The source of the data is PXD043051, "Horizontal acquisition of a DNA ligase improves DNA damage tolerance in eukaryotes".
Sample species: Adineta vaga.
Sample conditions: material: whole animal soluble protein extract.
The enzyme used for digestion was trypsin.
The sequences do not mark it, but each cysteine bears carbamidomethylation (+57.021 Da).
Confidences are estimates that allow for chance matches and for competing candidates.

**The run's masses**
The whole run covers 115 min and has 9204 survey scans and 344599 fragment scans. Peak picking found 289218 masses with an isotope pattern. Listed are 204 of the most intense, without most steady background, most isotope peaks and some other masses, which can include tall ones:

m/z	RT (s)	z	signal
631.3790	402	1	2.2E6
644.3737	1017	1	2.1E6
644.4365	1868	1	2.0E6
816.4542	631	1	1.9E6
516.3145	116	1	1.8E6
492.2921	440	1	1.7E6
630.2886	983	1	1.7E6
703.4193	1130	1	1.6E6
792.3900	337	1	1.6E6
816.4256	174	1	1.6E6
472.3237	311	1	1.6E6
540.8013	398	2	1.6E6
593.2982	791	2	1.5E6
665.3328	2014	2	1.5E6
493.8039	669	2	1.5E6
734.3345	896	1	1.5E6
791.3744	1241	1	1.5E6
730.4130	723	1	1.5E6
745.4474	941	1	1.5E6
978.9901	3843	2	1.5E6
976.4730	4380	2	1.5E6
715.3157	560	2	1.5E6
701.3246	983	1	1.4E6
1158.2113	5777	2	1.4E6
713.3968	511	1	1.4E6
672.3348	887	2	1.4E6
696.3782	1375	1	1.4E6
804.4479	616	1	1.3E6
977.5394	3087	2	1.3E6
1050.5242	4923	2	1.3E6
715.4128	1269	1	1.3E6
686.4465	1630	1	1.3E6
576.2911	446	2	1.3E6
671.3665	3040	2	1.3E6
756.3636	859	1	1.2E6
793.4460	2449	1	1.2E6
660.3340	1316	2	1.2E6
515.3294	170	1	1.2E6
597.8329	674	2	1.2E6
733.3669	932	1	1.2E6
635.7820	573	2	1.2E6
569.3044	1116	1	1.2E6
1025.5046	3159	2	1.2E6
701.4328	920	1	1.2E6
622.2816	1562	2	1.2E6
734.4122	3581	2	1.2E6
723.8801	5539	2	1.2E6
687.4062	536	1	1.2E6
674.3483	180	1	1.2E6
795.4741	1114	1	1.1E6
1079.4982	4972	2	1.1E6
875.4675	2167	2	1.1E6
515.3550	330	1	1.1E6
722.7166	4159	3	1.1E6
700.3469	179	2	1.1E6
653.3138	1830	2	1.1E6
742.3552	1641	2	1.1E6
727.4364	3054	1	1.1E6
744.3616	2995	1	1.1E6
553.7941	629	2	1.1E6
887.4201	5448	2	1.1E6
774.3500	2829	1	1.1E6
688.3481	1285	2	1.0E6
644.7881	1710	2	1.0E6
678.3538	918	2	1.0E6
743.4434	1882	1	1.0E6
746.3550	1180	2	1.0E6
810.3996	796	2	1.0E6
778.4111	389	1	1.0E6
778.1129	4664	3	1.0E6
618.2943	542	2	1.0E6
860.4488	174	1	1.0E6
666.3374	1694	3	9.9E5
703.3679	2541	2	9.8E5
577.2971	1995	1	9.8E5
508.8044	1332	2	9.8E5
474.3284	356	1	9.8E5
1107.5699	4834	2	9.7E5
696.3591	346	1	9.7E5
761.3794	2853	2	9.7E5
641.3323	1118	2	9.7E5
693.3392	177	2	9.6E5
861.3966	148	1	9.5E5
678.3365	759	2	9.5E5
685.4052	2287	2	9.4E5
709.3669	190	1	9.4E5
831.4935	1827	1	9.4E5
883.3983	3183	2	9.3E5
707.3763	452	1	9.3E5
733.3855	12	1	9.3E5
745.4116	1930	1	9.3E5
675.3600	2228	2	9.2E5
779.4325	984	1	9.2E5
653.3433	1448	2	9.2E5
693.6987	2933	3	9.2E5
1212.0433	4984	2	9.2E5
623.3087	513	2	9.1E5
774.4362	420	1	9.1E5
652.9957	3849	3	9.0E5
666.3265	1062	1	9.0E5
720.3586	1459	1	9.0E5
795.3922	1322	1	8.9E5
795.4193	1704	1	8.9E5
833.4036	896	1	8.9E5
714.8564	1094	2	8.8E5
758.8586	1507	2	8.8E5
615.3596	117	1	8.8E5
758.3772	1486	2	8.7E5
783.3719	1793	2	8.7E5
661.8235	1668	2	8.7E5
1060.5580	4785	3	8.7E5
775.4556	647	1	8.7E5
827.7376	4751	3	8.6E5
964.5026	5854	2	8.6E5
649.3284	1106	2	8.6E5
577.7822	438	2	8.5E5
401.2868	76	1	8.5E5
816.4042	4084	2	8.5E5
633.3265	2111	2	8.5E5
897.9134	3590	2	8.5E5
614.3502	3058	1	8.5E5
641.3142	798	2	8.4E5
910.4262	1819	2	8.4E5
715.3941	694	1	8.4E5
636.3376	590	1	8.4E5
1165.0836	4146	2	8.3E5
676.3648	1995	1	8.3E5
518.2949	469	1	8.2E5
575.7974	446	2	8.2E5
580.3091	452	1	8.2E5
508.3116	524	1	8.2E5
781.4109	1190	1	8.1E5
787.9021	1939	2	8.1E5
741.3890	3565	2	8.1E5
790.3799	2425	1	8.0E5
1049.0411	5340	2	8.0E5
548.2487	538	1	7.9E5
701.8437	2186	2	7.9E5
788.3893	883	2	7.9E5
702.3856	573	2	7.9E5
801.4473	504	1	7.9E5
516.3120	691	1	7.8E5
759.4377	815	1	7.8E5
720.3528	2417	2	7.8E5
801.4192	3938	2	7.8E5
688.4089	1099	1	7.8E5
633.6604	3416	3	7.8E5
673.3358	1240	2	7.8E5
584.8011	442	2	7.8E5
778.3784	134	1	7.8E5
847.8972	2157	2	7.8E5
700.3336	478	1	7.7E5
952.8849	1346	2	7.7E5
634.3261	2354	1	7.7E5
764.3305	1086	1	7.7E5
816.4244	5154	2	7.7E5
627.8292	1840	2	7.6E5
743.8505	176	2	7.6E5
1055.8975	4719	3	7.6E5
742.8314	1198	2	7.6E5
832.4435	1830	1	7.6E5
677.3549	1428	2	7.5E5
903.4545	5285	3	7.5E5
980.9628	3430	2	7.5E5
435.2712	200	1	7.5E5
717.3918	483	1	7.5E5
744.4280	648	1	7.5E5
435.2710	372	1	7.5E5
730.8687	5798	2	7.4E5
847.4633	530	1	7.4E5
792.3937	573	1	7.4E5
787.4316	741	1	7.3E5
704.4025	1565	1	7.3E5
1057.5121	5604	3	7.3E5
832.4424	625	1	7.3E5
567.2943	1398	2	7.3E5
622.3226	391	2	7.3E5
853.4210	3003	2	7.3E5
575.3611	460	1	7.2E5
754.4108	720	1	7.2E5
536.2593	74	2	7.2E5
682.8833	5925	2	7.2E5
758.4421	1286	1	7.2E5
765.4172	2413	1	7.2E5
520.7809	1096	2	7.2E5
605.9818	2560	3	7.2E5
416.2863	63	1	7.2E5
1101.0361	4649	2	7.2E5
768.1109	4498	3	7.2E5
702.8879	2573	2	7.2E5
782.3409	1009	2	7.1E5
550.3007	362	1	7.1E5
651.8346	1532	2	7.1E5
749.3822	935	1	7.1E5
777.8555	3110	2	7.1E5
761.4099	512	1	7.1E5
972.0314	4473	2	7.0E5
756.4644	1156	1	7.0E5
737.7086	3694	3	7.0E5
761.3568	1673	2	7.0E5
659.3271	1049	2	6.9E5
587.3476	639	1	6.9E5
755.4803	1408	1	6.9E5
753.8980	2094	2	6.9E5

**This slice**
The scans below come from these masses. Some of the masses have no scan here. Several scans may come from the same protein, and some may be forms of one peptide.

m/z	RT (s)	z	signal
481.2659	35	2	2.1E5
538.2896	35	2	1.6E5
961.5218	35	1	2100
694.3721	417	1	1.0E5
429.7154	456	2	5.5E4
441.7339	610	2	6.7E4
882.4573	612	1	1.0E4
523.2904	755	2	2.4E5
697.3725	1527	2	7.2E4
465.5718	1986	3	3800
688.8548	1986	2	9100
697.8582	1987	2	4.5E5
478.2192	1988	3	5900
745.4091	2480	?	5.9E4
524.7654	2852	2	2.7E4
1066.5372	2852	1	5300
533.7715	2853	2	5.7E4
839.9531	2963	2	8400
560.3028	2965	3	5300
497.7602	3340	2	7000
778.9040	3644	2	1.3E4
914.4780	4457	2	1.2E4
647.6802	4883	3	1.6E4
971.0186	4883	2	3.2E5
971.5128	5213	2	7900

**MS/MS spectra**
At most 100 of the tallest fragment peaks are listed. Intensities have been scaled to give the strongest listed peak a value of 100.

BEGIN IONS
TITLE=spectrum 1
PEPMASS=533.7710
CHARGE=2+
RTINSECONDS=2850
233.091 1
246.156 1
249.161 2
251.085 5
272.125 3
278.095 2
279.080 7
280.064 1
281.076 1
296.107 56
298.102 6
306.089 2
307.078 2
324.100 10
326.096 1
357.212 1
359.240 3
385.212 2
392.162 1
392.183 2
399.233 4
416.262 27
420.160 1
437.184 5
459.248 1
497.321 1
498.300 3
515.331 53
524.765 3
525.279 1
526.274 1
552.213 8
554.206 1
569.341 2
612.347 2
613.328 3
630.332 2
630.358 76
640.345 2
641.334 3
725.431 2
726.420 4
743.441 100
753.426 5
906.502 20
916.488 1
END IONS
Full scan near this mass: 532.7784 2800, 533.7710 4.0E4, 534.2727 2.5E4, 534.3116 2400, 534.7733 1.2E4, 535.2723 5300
Peak labels:
246.156 y2
359.240 y3
416.262 y4
515.331 y5
630.358 y6
743.441 y7
906.502 y8
324.100 b2
437.184 b3
552.213 b4
399.233 y4-17
498.300 y5-17
612.347 y6-18
613.328 y6-17
725.431 y7-18
726.420 y7-17
306.089 b2-18
296.107 a2
524.765 prec-18^2
272.125 int DVG
392.183 int YLD
Hits:
- CYLDVGLAR (confidence 99%)

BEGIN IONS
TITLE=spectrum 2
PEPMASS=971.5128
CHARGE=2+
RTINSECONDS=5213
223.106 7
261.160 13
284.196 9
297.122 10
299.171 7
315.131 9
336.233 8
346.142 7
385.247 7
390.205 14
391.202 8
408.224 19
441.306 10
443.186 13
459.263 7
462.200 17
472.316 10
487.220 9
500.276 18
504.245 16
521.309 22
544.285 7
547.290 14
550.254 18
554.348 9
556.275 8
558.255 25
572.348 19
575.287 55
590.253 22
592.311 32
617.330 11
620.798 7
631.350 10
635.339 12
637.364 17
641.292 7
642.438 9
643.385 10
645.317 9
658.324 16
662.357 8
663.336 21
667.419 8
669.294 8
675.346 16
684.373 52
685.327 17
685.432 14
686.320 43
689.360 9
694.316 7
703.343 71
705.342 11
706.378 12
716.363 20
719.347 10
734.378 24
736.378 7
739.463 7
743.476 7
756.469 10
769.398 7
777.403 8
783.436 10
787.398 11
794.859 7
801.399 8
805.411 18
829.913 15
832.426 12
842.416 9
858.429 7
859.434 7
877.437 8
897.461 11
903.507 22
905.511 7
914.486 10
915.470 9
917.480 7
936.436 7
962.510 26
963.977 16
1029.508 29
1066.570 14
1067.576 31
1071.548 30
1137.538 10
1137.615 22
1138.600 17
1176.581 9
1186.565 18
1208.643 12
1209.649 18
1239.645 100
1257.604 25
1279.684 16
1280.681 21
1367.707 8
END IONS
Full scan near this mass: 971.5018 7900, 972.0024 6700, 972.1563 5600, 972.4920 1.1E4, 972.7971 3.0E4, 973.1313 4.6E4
Peak labels:
472.316 y4
642.438 y6
743.476 y7
903.507 y8
1066.570 y9
1137.615 y10
1208.643 y11
1279.684 y12
829.913 y15^2
284.196 b3
385.247 b4
500.276 b5
663.336 b6
734.378 b7
805.411 b8
631.350 y12-18^2
877.437 y16-18^2
645.317 b6-18
716.363 b7-18
787.398 b8-18
858.429 b9-18
859.434 b9-17
635.339 a6
706.378 a7
962.510 prec-18^2
1280.681 y12 isotope
Hits:
- LGLTN[+0.9840]YAAAYCTGLLLAR (confidence 99%)

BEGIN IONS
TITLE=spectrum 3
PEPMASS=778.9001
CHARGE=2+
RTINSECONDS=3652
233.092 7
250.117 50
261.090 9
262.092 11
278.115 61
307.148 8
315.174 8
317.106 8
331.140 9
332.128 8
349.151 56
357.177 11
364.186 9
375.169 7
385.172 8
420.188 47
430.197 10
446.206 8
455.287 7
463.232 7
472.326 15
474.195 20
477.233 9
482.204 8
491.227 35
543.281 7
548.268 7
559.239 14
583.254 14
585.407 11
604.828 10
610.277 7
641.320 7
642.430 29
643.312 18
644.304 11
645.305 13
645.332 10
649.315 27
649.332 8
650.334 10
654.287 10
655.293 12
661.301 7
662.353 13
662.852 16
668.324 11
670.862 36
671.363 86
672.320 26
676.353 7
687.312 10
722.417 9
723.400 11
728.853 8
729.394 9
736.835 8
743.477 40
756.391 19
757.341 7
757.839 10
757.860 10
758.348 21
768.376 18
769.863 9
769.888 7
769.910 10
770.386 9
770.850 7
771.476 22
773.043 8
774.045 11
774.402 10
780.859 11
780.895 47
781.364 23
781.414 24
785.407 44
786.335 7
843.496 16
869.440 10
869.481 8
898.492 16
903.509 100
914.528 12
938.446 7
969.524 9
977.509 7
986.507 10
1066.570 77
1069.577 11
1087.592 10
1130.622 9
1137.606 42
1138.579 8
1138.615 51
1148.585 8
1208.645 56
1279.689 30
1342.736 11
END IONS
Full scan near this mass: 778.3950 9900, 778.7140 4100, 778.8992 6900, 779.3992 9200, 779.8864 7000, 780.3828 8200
Compared with scan 2, this peptide measures about 385.23 Da lighter. Shared peaks include that scan's y4, y6, y7, y8, y9, y10, y11 and y12. Moved by the same mass: that scan's b6 to 278.115 (b2 here), b7 to 349.151 (b3 here), b8 to 420.188 (b4 here).
Peak labels:
472.326 y4
585.407 y5
642.430 y6
743.477 y7
903.509 y8
1066.570 y9
1137.606 y10
1208.645 y11
604.828 y11^2
1279.689 y12
278.115 b2
349.151 b3
420.188 b4
491.227 b5
654.287 b6
261.090 b2-17
331.140 b3-18
332.128 b3-17
474.195 b5-17
250.117 a2
463.232 a5
769.888 prec-18^2
770.386 prec-17^2
1138.615 y10 isotope
Hits:
- NYAAAYCTGLLLAR (confidence 99%)

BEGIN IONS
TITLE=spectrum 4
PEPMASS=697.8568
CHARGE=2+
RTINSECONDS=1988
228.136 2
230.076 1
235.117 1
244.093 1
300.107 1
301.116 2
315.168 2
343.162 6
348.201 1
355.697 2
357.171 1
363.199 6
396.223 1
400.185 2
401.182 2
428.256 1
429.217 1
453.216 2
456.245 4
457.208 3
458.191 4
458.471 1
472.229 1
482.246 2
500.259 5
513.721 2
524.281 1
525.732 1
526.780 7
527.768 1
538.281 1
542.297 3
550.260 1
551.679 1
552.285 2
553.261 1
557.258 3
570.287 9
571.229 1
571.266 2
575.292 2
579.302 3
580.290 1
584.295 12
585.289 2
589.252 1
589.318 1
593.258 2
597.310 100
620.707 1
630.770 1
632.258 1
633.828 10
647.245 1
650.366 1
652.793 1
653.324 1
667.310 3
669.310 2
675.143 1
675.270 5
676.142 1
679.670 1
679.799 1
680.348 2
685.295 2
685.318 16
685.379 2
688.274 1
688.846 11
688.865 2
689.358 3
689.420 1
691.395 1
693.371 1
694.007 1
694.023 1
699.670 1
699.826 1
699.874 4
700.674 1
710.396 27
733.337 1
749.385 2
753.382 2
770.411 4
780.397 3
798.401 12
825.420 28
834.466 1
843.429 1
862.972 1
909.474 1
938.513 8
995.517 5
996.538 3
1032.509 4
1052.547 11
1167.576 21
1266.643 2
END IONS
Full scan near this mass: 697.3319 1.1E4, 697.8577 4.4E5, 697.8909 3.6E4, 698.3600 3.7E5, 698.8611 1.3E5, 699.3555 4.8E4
Peak labels:
363.199 y3
500.259 y4
597.310 y5
710.396 y6
825.420 y7
938.513 y8
995.517 y9
1052.547 y10
526.780 y10^2
1167.576 y11
584.295 y11^2
1266.643 y12
633.828 y12^2
228.136 b3
343.162 b4
400.185 b5
457.208 b6
570.287 b7
685.318 b8
798.401 b9
1032.509 b11
482.246 y4-18
579.302 y5-18
580.290 y5-17
693.371 y6-17
575.292 y11-18^2
552.285 b7-18
667.310 b8-18
780.397 b9-18
315.168 a4
542.297 a7
770.411 a9
688.846 prec-18^2
230.076 int DGG
235.117 int PH
Hits:
- GAVDGGLDIPHSTR (confidence 99%)

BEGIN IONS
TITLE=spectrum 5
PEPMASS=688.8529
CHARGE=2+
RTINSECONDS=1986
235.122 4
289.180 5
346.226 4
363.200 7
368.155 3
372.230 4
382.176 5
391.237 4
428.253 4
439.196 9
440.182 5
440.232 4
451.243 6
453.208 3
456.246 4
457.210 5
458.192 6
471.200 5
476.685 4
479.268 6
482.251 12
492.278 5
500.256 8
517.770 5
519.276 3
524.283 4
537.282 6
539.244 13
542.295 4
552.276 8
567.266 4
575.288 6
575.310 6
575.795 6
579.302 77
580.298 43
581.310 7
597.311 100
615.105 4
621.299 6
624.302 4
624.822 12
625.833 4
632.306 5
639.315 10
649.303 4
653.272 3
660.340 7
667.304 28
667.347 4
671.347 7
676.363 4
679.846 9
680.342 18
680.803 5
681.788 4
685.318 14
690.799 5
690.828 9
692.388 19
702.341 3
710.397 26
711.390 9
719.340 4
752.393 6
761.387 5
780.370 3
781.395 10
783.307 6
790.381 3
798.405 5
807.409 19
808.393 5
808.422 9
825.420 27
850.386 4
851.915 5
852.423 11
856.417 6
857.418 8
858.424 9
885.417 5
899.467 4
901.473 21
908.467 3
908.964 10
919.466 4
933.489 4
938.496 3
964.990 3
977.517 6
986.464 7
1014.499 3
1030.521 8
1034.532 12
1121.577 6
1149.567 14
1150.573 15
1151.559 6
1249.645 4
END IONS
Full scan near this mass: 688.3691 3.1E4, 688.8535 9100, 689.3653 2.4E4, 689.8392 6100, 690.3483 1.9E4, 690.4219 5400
Against scan 4, the neutral mass is about 18.01 Da lighter. The peaks in common include scan 4's b6, y3, y4, y5 and y6. Shifted by that mass: scan 4's b8 to 667.304, b11 to 1014.499, y7 to 807.409, y9 to 977.517, y10 to 1034.532.
Peak labels:
363.200 y3
500.256 y4
597.311 y5
710.397 y6
807.409 y7
977.517 y9
1034.532 y10
517.770 y10^2
1149.567 y11
575.288 y11^2
624.822 y12^2
660.340 y13^2
457.210 b6
667.304 b8
1014.499 b11
482.251 y4-18
579.302 y5-18
692.388 y6-18
790.381 y7-17
382.176 b5-18
439.196 b6-18
552.276 b7-18
649.303 b8-18
679.846 prec-18^2
680.342 prec-17^2
235.122 int PH
575.795 y11^2 isotope
1150.573 y11 isotope
Hits:
- GAVDGGLD[-18.0106]IPHSTR (confidence 55%)
- GAVDGGLDIPHST[-18.0106]R (confidence 5%)
- GAVDGGLDIPHS[-18.0106]TR (confidence 5%)
The fragments leave the site open.

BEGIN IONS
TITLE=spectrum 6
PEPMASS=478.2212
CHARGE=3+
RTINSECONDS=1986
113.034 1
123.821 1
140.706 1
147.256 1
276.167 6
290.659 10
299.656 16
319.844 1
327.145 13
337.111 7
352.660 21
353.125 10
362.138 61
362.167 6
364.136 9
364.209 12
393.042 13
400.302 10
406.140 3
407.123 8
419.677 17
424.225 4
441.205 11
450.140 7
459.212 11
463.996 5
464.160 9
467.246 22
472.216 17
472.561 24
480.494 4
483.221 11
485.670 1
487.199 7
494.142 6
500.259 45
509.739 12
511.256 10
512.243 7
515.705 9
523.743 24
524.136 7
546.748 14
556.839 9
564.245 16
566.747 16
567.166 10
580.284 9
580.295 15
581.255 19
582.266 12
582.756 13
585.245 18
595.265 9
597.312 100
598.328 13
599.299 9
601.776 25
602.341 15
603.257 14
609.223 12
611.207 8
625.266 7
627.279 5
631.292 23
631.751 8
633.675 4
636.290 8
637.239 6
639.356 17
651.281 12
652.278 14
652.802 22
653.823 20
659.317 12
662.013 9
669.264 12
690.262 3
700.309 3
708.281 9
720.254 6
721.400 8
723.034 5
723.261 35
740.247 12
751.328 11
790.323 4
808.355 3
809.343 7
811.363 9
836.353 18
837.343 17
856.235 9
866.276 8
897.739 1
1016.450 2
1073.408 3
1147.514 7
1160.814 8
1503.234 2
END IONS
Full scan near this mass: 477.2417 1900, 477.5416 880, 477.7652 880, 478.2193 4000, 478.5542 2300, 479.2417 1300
Peak labels:
276.167 y2
500.259 y4
597.312 y5
603.257 y11^2
652.802 y12^2
459.212 y13^3
723.261 b8
836.353 b9
580.284 y5-17
1016.450 y9-17
808.355 a9
472.216 prec-18^3
Hits:
- GAVDGGLDIPHSTR plus a calcium ion in place of two protons (+37.947 Da), site not determined (confidence 40%)

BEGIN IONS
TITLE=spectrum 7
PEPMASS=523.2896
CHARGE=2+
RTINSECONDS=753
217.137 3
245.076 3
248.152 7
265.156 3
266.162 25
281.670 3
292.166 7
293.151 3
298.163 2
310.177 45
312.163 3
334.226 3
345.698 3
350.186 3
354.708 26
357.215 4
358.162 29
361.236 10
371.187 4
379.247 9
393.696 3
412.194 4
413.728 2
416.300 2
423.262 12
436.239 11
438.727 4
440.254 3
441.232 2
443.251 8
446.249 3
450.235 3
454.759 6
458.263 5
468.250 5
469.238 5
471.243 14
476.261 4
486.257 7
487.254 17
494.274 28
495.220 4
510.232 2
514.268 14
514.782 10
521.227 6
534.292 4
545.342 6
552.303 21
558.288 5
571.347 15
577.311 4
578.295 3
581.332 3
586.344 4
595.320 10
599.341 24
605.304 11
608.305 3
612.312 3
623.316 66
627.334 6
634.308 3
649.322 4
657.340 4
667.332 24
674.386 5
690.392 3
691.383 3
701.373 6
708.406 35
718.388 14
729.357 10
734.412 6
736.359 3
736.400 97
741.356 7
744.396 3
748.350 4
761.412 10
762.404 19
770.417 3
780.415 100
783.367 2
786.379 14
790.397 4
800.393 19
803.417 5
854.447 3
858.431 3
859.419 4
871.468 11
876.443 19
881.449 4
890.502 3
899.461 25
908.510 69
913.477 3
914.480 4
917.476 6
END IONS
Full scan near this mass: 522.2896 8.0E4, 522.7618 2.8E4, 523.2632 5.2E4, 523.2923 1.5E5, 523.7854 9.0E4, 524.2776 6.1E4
Peak labels:
310.177 y2
423.262 y3
552.303 y4
667.332 y5
780.415 y6
908.510 y7
454.759 y7^2
266.162 b2
379.247 b3
494.274 b4
623.316 b5
312.163 b5^2
736.400 b6
899.461 b7
450.235 b7^2
292.166 y2-18
293.151 y2-17
534.292 y4-18
649.322 y5-18
762.404 y6-18
890.502 y7-18
446.249 y7-17^2
248.152 b2-18
361.236 b3-18
476.261 b4-18
605.304 b5-18
718.388 b6-18
881.449 b7-18
441.232 b7-18^2
595.320 a5
708.406 a6
871.468 a7
245.076 int DE
357.215 int KLD
358.162 int LDE
471.243 int LDEI
486.257 int KLDE
521.227 int DEIY
Hits:
- HKLDEIYK (confidence 99%)

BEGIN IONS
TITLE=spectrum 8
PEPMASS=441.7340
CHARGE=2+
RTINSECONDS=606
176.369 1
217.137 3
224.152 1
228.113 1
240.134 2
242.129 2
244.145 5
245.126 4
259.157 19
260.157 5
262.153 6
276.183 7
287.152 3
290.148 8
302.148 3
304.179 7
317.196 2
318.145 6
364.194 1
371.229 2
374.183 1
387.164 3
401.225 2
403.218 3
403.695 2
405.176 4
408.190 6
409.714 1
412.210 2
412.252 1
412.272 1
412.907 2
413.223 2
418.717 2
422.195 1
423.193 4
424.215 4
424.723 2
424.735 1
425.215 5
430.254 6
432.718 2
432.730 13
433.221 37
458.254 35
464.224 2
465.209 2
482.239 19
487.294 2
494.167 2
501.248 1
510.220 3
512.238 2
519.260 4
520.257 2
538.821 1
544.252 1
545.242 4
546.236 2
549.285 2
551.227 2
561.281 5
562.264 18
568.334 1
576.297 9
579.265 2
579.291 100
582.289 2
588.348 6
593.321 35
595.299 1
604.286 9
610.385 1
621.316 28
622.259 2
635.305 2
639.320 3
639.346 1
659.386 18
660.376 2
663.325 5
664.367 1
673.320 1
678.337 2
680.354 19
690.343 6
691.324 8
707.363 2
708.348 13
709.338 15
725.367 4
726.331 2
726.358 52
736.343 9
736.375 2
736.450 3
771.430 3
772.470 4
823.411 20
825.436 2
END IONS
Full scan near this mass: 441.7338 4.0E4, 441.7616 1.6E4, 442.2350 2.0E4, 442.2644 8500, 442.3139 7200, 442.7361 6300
Peak labels:
262.153 y2
425.215 y3
482.239 y4
579.291 y5
290.148 y5^2
726.358 y6
304.179 b2
401.225 b3
458.254 b4
621.316 b5
708.348 b6
244.145 y2-18
245.126 y2-17
408.190 y3-17
464.224 y4-18
465.209 y4-17
561.281 y5-18
562.264 y5-17
709.338 y6-17
287.152 b2-17
604.286 b5-17
690.343 b6-18
691.324 b6-17
276.183 a2
430.254 a4
593.321 a5
680.354 a6
432.730 prec-18^2
433.221 prec-17^2
318.145 int PGY
405.176 int PGYS
Hits:
- RFPGYSR (confidence 99%)

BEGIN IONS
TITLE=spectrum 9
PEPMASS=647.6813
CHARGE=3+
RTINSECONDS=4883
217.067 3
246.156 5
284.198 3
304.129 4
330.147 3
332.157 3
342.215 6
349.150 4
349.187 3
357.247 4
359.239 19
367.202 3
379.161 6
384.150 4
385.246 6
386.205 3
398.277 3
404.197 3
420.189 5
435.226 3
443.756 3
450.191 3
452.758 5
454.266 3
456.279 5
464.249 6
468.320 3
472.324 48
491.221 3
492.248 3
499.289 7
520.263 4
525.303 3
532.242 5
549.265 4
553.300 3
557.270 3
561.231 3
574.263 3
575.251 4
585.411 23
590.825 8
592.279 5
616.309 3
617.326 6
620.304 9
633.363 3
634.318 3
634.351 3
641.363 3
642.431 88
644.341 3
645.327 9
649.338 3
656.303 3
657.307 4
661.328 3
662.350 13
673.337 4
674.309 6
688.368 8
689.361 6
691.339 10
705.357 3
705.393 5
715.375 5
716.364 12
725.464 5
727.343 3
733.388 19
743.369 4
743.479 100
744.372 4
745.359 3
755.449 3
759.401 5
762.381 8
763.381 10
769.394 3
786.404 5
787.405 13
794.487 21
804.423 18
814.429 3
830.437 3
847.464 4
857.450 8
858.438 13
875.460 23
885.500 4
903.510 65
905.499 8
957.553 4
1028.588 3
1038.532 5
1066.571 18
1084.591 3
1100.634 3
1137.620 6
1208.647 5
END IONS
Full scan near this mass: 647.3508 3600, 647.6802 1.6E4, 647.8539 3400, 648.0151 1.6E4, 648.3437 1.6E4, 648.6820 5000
Compared with scan 2, this peptide measures about 0.99 Da lighter. Recurring here: scan 2's b4, y4, y6, y7, y8, y9, y10 and y11. Shifted by that mass: scan 2's b5 to 499.289, b6 to 662.350, b7 to 733.388, b8 to 804.423.
Peak labels:
246.156 y2
359.239 y3
472.324 y4
585.411 y5
642.431 y6
743.479 y7
903.510 y8
1066.571 y9
1137.620 y10
1208.647 y11
284.198 b3
385.246 b4
499.289 b5
662.350 b6
733.388 b7
804.423 b8
875.460 b9
1038.532 b10
342.215 y3-17
725.464 y7-18
885.500 y8-18
644.341 b6-18
645.327 b6-17
715.375 b7-18
716.364 b7-17
786.404 b8-18
787.405 b8-17
857.450 b9-18
858.438 b9-17
357.247 a4
705.393 a7
847.464 a9
349.150 int NYA
379.161 int TNY
386.205 int GLTN
420.189 int NYAA
492.248 int LTNY
Hits:
- LGLTNYAAAYCTGLLLAR (confidence 99%)

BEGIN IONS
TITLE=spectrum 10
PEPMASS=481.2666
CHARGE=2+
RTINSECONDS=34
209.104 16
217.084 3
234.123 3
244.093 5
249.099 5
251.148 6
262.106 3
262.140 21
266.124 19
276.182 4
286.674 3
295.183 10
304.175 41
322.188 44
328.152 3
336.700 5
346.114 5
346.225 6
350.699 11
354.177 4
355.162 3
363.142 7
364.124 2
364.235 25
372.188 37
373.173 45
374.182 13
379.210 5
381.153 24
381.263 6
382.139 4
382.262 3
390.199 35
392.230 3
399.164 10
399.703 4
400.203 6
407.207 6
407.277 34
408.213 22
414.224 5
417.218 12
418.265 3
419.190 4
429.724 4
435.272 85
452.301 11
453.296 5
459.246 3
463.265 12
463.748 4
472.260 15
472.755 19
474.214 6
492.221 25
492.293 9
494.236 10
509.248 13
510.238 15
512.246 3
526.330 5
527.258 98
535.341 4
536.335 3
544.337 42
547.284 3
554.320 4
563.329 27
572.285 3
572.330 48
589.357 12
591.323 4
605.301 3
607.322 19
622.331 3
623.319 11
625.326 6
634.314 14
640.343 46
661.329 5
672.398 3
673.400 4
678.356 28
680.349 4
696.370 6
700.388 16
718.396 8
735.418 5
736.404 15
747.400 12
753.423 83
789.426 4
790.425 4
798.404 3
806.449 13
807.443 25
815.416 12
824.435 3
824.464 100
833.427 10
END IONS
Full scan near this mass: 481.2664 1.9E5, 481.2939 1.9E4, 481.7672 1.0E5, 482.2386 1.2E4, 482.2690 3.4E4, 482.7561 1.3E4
Peak labels:
262.140 y2
390.199 y3
527.258 y4
640.343 y5
753.423 y6
824.464 y7
209.104 b2
322.188 b3
435.272 b4
572.330 b5
700.388 b6
350.699 b6^2
815.416 b7
408.213 b7^2
372.188 y3-18
373.173 y3-17
509.248 y4-18
622.331 y5-18
623.319 y5-17
735.418 y6-18
736.404 y6-17
806.449 y7-18
807.443 y7-17
304.175 b3-18
554.320 b5-18
399.703 b7-17^2
407.277 a4
544.337 a5
672.398 a6
472.260 prec-18^2
472.755 prec-17^2
244.093 int QD
266.124 int HQ
364.235 int LIH
379.210 int IHQ
381.153 int HQD
492.293 int LIHQ
494.236 int IHQD
Hits:
- HALIHQDK (confidence 99%)

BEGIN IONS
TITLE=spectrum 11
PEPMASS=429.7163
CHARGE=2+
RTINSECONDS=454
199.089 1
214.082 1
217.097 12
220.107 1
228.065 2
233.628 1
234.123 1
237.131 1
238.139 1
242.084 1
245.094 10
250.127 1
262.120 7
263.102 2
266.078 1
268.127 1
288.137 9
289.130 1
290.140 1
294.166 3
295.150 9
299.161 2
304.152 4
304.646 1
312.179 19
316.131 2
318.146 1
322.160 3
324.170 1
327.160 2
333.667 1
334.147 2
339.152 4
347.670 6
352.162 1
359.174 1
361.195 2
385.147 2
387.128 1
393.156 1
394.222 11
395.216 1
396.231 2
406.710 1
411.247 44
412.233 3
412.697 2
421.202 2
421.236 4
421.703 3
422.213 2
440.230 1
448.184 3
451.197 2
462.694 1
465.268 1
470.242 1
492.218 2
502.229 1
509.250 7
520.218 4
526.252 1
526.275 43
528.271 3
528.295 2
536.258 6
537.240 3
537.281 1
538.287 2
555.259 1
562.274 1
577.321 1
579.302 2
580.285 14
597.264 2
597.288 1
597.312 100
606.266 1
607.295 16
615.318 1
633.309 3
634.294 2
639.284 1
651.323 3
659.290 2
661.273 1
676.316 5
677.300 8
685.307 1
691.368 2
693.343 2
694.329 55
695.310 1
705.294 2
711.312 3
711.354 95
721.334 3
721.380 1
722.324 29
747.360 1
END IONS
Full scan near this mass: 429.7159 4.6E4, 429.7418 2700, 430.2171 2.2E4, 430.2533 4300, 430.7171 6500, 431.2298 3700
Peak labels:
312.179 y2
411.247 y3
526.275 y4
597.312 y5
299.161 y5^2
711.354 y6
262.120 b2
448.184 b4
294.166 y2-18
295.150 y2-17
394.222 y3-17
509.250 y4-17
579.302 y5-18
580.285 y5-17
693.343 y6-18
694.329 y6-17
347.670 y6-17^2
245.094 b2-17
316.131 b3-17
334.147 b6-17^2
234.123 a2
421.202 prec-17^2
352.162 int DVH
Hits:
- FNADVHR (confidence 99%)

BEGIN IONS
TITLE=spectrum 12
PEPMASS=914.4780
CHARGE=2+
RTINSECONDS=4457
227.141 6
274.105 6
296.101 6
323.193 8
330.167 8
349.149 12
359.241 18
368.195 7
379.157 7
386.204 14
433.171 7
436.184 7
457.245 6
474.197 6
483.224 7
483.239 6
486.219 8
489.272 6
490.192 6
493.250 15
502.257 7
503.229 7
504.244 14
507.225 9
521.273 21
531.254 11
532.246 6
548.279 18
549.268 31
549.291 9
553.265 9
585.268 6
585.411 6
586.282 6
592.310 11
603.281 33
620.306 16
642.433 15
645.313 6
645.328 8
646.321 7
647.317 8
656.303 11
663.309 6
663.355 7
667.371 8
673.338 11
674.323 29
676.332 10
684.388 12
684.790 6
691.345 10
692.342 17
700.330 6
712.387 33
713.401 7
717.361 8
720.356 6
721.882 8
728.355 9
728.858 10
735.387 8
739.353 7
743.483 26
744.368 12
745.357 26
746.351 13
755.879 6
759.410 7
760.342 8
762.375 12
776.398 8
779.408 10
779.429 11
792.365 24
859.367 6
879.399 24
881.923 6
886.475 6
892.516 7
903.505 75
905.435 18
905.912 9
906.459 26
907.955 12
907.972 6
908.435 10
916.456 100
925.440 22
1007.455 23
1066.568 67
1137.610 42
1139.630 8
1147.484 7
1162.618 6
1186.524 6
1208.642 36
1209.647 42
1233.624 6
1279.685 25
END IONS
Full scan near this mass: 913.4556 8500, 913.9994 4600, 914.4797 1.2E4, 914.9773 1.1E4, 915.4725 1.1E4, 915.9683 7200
Relative to scan 9, this peptide measures about 113.08 Da lighter. Shared peaks include that scan's y3, y5, y6, y7, y8, y9, y10 and y11. Moved by the same mass: scan 9's b5 to 386.204 (b4 here), b6 to 549.268 (b5 here), b7 to 620.306 (b6 here), b8 to 691.345 (b7 here), b9 to 762.375 (b8 here).
Peak labels:
359.241 y3
585.411 y5
642.433 y6
743.483 y7
903.505 y8
1066.568 y9
1137.610 y10
1208.642 y11
1279.685 y12
721.882 y13^2
386.204 b4
549.268 b5
620.306 b6
691.345 b7
762.375 b8
925.440 b9
1186.524 b11
886.475 y8-17
368.195 b4-18
531.254 b5-18
532.246 b5-17
603.281 b6-17
673.338 b7-18
674.323 b7-17
744.368 b8-18
745.357 b8-17
521.273 a5
592.310 a6
349.149 int NYA
1209.647 y11 isotope
Hits:
- GLTNYAAAYCTGLLLAR (confidence 99%)

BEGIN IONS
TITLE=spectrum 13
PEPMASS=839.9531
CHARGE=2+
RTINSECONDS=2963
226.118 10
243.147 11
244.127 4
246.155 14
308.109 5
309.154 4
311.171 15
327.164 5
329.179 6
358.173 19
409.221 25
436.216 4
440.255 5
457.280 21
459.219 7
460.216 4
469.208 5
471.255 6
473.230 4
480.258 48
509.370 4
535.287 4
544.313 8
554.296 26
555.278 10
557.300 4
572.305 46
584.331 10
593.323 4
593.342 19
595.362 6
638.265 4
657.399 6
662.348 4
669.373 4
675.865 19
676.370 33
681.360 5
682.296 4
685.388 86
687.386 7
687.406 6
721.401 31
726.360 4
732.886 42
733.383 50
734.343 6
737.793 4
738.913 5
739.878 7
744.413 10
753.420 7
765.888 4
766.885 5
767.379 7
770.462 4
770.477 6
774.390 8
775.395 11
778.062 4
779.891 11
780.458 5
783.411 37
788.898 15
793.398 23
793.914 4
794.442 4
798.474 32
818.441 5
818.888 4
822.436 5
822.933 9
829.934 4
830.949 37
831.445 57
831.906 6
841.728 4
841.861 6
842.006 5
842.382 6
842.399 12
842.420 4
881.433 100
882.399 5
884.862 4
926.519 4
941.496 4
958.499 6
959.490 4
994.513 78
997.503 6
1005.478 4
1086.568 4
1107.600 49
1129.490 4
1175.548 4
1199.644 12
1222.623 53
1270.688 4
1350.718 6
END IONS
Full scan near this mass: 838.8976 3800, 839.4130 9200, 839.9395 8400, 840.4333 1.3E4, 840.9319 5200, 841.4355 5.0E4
Peak labels:
246.155 y2
409.221 y3
480.258 y4
593.342 y5
721.401 y6
881.433 y7
994.513 y8
1107.600 y9
1222.623 y10
1350.718 y11
675.865 y11^2
732.886 y12^2
783.411 y13^2
329.179 b3
457.280 b4
572.305 b5
685.388 b6
798.474 b7
958.499 b8
1086.568 b9
1199.644 b10
1270.688 b11
311.171 b3-18
440.255 b4-17
555.278 b5-17
780.458 b7-18
544.313 a5
657.399 a6
770.477 a7
830.949 prec-18^2
831.445 prec-17^2
243.147 int NK
244.127 int KD
358.173 int NKD
459.219 int TNKD
471.255 int NKDI
733.383 y12^2 isotope
Hits:
- ITNKDIICQIAYAR (confidence 99%)

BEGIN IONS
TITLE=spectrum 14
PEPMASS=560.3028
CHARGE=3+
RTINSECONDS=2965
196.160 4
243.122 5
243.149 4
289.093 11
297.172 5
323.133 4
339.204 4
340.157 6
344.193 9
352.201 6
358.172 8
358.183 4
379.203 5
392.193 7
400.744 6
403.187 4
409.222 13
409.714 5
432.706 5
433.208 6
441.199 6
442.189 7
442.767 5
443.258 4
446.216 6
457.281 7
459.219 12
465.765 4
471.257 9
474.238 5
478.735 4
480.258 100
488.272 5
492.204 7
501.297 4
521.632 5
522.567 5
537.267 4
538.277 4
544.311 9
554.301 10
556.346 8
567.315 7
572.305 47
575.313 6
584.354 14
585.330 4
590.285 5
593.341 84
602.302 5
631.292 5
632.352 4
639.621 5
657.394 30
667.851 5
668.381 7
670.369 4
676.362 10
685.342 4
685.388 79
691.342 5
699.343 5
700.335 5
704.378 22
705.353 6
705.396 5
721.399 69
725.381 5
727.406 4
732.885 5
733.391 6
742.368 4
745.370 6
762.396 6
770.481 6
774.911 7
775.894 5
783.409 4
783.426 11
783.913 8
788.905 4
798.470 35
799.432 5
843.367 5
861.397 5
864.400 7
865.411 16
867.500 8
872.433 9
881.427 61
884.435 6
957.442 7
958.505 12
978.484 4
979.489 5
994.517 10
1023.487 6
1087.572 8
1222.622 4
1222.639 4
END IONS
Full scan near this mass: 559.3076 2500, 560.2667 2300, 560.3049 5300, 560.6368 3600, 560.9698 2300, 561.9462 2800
Same neutral mass as scan 13, at another charge and at about the same time. Shared peaks include that scan's y4, y5, y6, y7, y8, y10, y12^2 and y13^2.
Peak labels:
409.222 y3
480.258 y4
593.341 y5
297.172 y5^2
721.399 y6
881.427 y7
994.517 y8
554.301 y9^2
1222.622 y10
732.885 y12^2
783.409 y13^2
457.281 b4
572.305 b5
685.388 b6
798.470 b7
958.505 b8
392.193 y3-17
704.378 y6-17
864.400 y7-17
432.706 y7-17^2
544.311 a5
657.394 a6
770.481 a7
344.193 int TNK
358.172 int NKD
459.219 int TNKD
471.257 int NKDI
733.391 y12^2 isotope
783.913 y13^2 isotope
Hits:
- ITNKDIICQIAYAR (confidence 99%)

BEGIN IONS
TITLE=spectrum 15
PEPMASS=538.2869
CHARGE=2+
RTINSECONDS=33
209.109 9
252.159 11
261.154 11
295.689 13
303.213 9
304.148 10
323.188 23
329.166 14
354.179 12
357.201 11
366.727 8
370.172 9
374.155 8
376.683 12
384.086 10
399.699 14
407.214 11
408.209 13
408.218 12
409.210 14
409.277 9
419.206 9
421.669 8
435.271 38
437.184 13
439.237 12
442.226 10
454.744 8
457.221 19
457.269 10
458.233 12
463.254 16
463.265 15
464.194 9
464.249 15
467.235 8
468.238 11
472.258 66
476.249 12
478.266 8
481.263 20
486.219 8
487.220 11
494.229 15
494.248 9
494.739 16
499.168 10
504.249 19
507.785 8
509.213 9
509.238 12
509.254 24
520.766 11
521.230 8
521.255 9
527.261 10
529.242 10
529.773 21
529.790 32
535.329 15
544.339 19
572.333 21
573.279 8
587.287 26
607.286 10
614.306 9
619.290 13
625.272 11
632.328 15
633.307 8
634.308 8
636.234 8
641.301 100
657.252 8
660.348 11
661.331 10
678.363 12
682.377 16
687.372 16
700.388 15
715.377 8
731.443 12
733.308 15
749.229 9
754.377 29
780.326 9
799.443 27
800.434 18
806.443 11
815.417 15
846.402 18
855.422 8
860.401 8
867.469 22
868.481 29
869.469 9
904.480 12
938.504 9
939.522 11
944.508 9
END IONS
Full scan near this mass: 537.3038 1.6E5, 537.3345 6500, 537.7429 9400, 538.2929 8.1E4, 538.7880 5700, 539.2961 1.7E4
Against scan 10, this peptide measures about 114.04 Da heavier. Shared peaks include that scan's b4, b5, b6, b7 and b7^2. Moved by the same mass: scan 10's y3 to 504.249 (y4 here), y4 to 641.301 (y5 here), y5 to 754.377 (y6 here), y6 to 867.469 (y7 here), y7 to 938.504 (y8 here).
Peak labels:
261.154 y2
504.249 y4
641.301 y5
754.377 y6
867.469 y7
938.504 y8
435.271 b4
572.333 b5
700.388 b6
815.417 b7
408.209 b7^2
472.258 b8^2
487.220 y4-17
682.377 b6-18
399.699 b7-17^2
463.254 b8-18^2
544.339 a5
529.773 prec-17^2
Hits:
- HALIHQDKN (confidence 99%)

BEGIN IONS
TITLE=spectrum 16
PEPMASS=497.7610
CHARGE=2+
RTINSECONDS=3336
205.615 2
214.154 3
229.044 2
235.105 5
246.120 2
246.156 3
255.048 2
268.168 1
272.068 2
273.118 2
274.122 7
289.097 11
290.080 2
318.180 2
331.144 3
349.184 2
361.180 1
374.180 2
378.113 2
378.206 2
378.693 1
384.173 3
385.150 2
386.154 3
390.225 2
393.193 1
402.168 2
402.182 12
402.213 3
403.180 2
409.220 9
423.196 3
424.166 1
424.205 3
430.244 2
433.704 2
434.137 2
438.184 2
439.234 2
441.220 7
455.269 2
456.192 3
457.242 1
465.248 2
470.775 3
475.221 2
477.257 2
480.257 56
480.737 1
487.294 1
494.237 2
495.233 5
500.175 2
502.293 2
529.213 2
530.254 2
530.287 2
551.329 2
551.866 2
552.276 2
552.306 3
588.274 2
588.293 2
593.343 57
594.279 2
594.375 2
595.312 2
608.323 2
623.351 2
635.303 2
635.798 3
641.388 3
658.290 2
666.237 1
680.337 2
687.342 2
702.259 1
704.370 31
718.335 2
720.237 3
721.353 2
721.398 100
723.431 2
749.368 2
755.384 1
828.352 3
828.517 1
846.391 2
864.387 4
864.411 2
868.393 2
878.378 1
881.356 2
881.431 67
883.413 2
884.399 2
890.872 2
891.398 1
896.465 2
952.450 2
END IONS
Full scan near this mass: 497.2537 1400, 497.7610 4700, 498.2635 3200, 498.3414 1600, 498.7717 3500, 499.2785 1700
Compared with scan 14, the neutral mass is about 684.38 Da lighter. The peaks in common include scan 14's y3, y4, y5, y6 and y7. Moved by the same mass, divided by the ion's charge: scan 14's b8 to 274.122 (b2 here), y13^2 to 441.220 (y7^2 here).
Peak labels:
246.156 y2
409.220 y3
480.257 y4
593.343 y5
721.398 y6
881.431 y7
441.220 y7^2
274.122 b2
402.182 b3
749.368 b6
704.370 y6-17
864.411 y7-17
384.173 b3-18
385.150 b3-17
289.097 int CQ
Hits:
- ICQIAYAR (confidence 99%)

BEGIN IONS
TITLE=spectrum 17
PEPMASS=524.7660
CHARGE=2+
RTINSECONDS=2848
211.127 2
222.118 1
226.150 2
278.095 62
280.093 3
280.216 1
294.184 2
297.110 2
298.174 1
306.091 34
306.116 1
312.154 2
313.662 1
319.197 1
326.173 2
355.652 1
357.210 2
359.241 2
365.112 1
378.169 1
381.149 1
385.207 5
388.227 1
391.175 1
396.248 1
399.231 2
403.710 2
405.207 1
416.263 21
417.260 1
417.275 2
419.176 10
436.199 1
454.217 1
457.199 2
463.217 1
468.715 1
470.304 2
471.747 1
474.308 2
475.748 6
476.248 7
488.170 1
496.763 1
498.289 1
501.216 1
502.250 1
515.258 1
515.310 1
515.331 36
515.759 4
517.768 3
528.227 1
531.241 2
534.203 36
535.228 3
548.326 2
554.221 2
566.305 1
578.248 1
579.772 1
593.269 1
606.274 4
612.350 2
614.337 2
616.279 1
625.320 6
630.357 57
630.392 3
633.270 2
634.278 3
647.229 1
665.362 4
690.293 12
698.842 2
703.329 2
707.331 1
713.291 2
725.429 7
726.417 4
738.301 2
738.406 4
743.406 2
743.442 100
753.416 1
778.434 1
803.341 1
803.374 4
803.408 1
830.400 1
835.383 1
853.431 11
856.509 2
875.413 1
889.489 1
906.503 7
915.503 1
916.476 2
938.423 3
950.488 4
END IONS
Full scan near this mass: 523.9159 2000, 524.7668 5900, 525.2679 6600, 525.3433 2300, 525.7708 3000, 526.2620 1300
Peak labels: none made
Hits: no peptide assigned

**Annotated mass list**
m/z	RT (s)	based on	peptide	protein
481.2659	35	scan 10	HALIHQDK	Large ribosomal subunit protein uL18 (A0A814KU53)
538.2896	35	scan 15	HALIHQDKN	Large ribosomal subunit protein uL18 (A0A814KU53)
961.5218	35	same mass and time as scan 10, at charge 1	HALIHQDK	Large ribosomal subunit protein uL18 (A0A814KU53)
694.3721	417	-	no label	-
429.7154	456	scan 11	FNADVHR	a variant or close relative of Large ribosomal subunit protein uL18 (A0A814KU53)
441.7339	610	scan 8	RFPGYSR	a variant or close relative of Large ribosomal subunit protein uL18 (A0A814KU53)
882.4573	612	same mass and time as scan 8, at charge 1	RFPGYSR	a variant or close relative of Large ribosomal subunit protein uL18 (A0A814KU53)
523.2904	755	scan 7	HKLDEIYK	a variant or close relative of Large ribosomal subunit protein uL18 (A0A814KU53)
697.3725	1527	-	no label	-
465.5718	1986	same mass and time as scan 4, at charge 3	GAVDGGLDIPHSTR	Large ribosomal subunit protein uL18 (A0A814KU53)
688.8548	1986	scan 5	GAVDGGLD[-18.0106]IPHSTR (uncertain)	Large ribosomal subunit protein uL18 (A0A814KU53), if the peptide is right
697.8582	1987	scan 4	GAVDGGLDIPHSTR	Large ribosomal subunit protein uL18 (A0A814KU53)
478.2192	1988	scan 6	GAVDGGLDIPHSTR, carrying a calcium ion in place of two protons (+37.947 Da) at an undetermined site (only a guess)	Large ribosomal subunit protein uL18 (A0A814KU53), if the peptide is right
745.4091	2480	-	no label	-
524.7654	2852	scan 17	no label	-
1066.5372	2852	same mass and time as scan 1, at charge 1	CYLDVGLAR	Large ribosomal subunit protein uL18 (A0A814KU53)
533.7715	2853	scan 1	CYLDVGLAR	Large ribosomal subunit protein uL18 (A0A814KU53)
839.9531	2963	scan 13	ITNKDIICQIAYAR	Large ribosomal subunit protein uL18 (A0A814KU53)
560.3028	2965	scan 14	ITNKDIICQIAYAR	Large ribosomal subunit protein uL18 (A0A814KU53)
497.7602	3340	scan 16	ICQIAYAR	Large ribosomal subunit protein uL18 (A0A814KU53)
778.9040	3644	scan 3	NYAAAYCTGLLLAR	Large ribosomal subunit protein uL18 (A0A814KU53)
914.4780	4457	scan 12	GLTNYAAAYCTGLLLAR	Large ribosomal subunit protein uL18 (A0A814KU53)
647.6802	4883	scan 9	LGLTNYAAAYCTGLLLAR	Large ribosomal subunit protein uL18 (A0A814KU53)
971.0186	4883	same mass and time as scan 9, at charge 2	LGLTNYAAAYCTGLLLAR	Large ribosomal subunit protein uL18 (A0A814KU53)
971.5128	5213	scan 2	LGLTN[+0.9840]YAAAYCTGLLLAR	Large ribosomal subunit protein uL18 (A0A814KU53)

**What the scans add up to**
- Scans 1, 2, 3, 4, 7, 8, 9, 10, 11, 12, 13, 14, 15 and 16: 12 peptides of Large ribosomal subunit protein uL18 (EDS130_LOCUS17670, A0A814KU53, Adineta ricciae) or of its close relatives. Scans 5 and 6 may belong here too.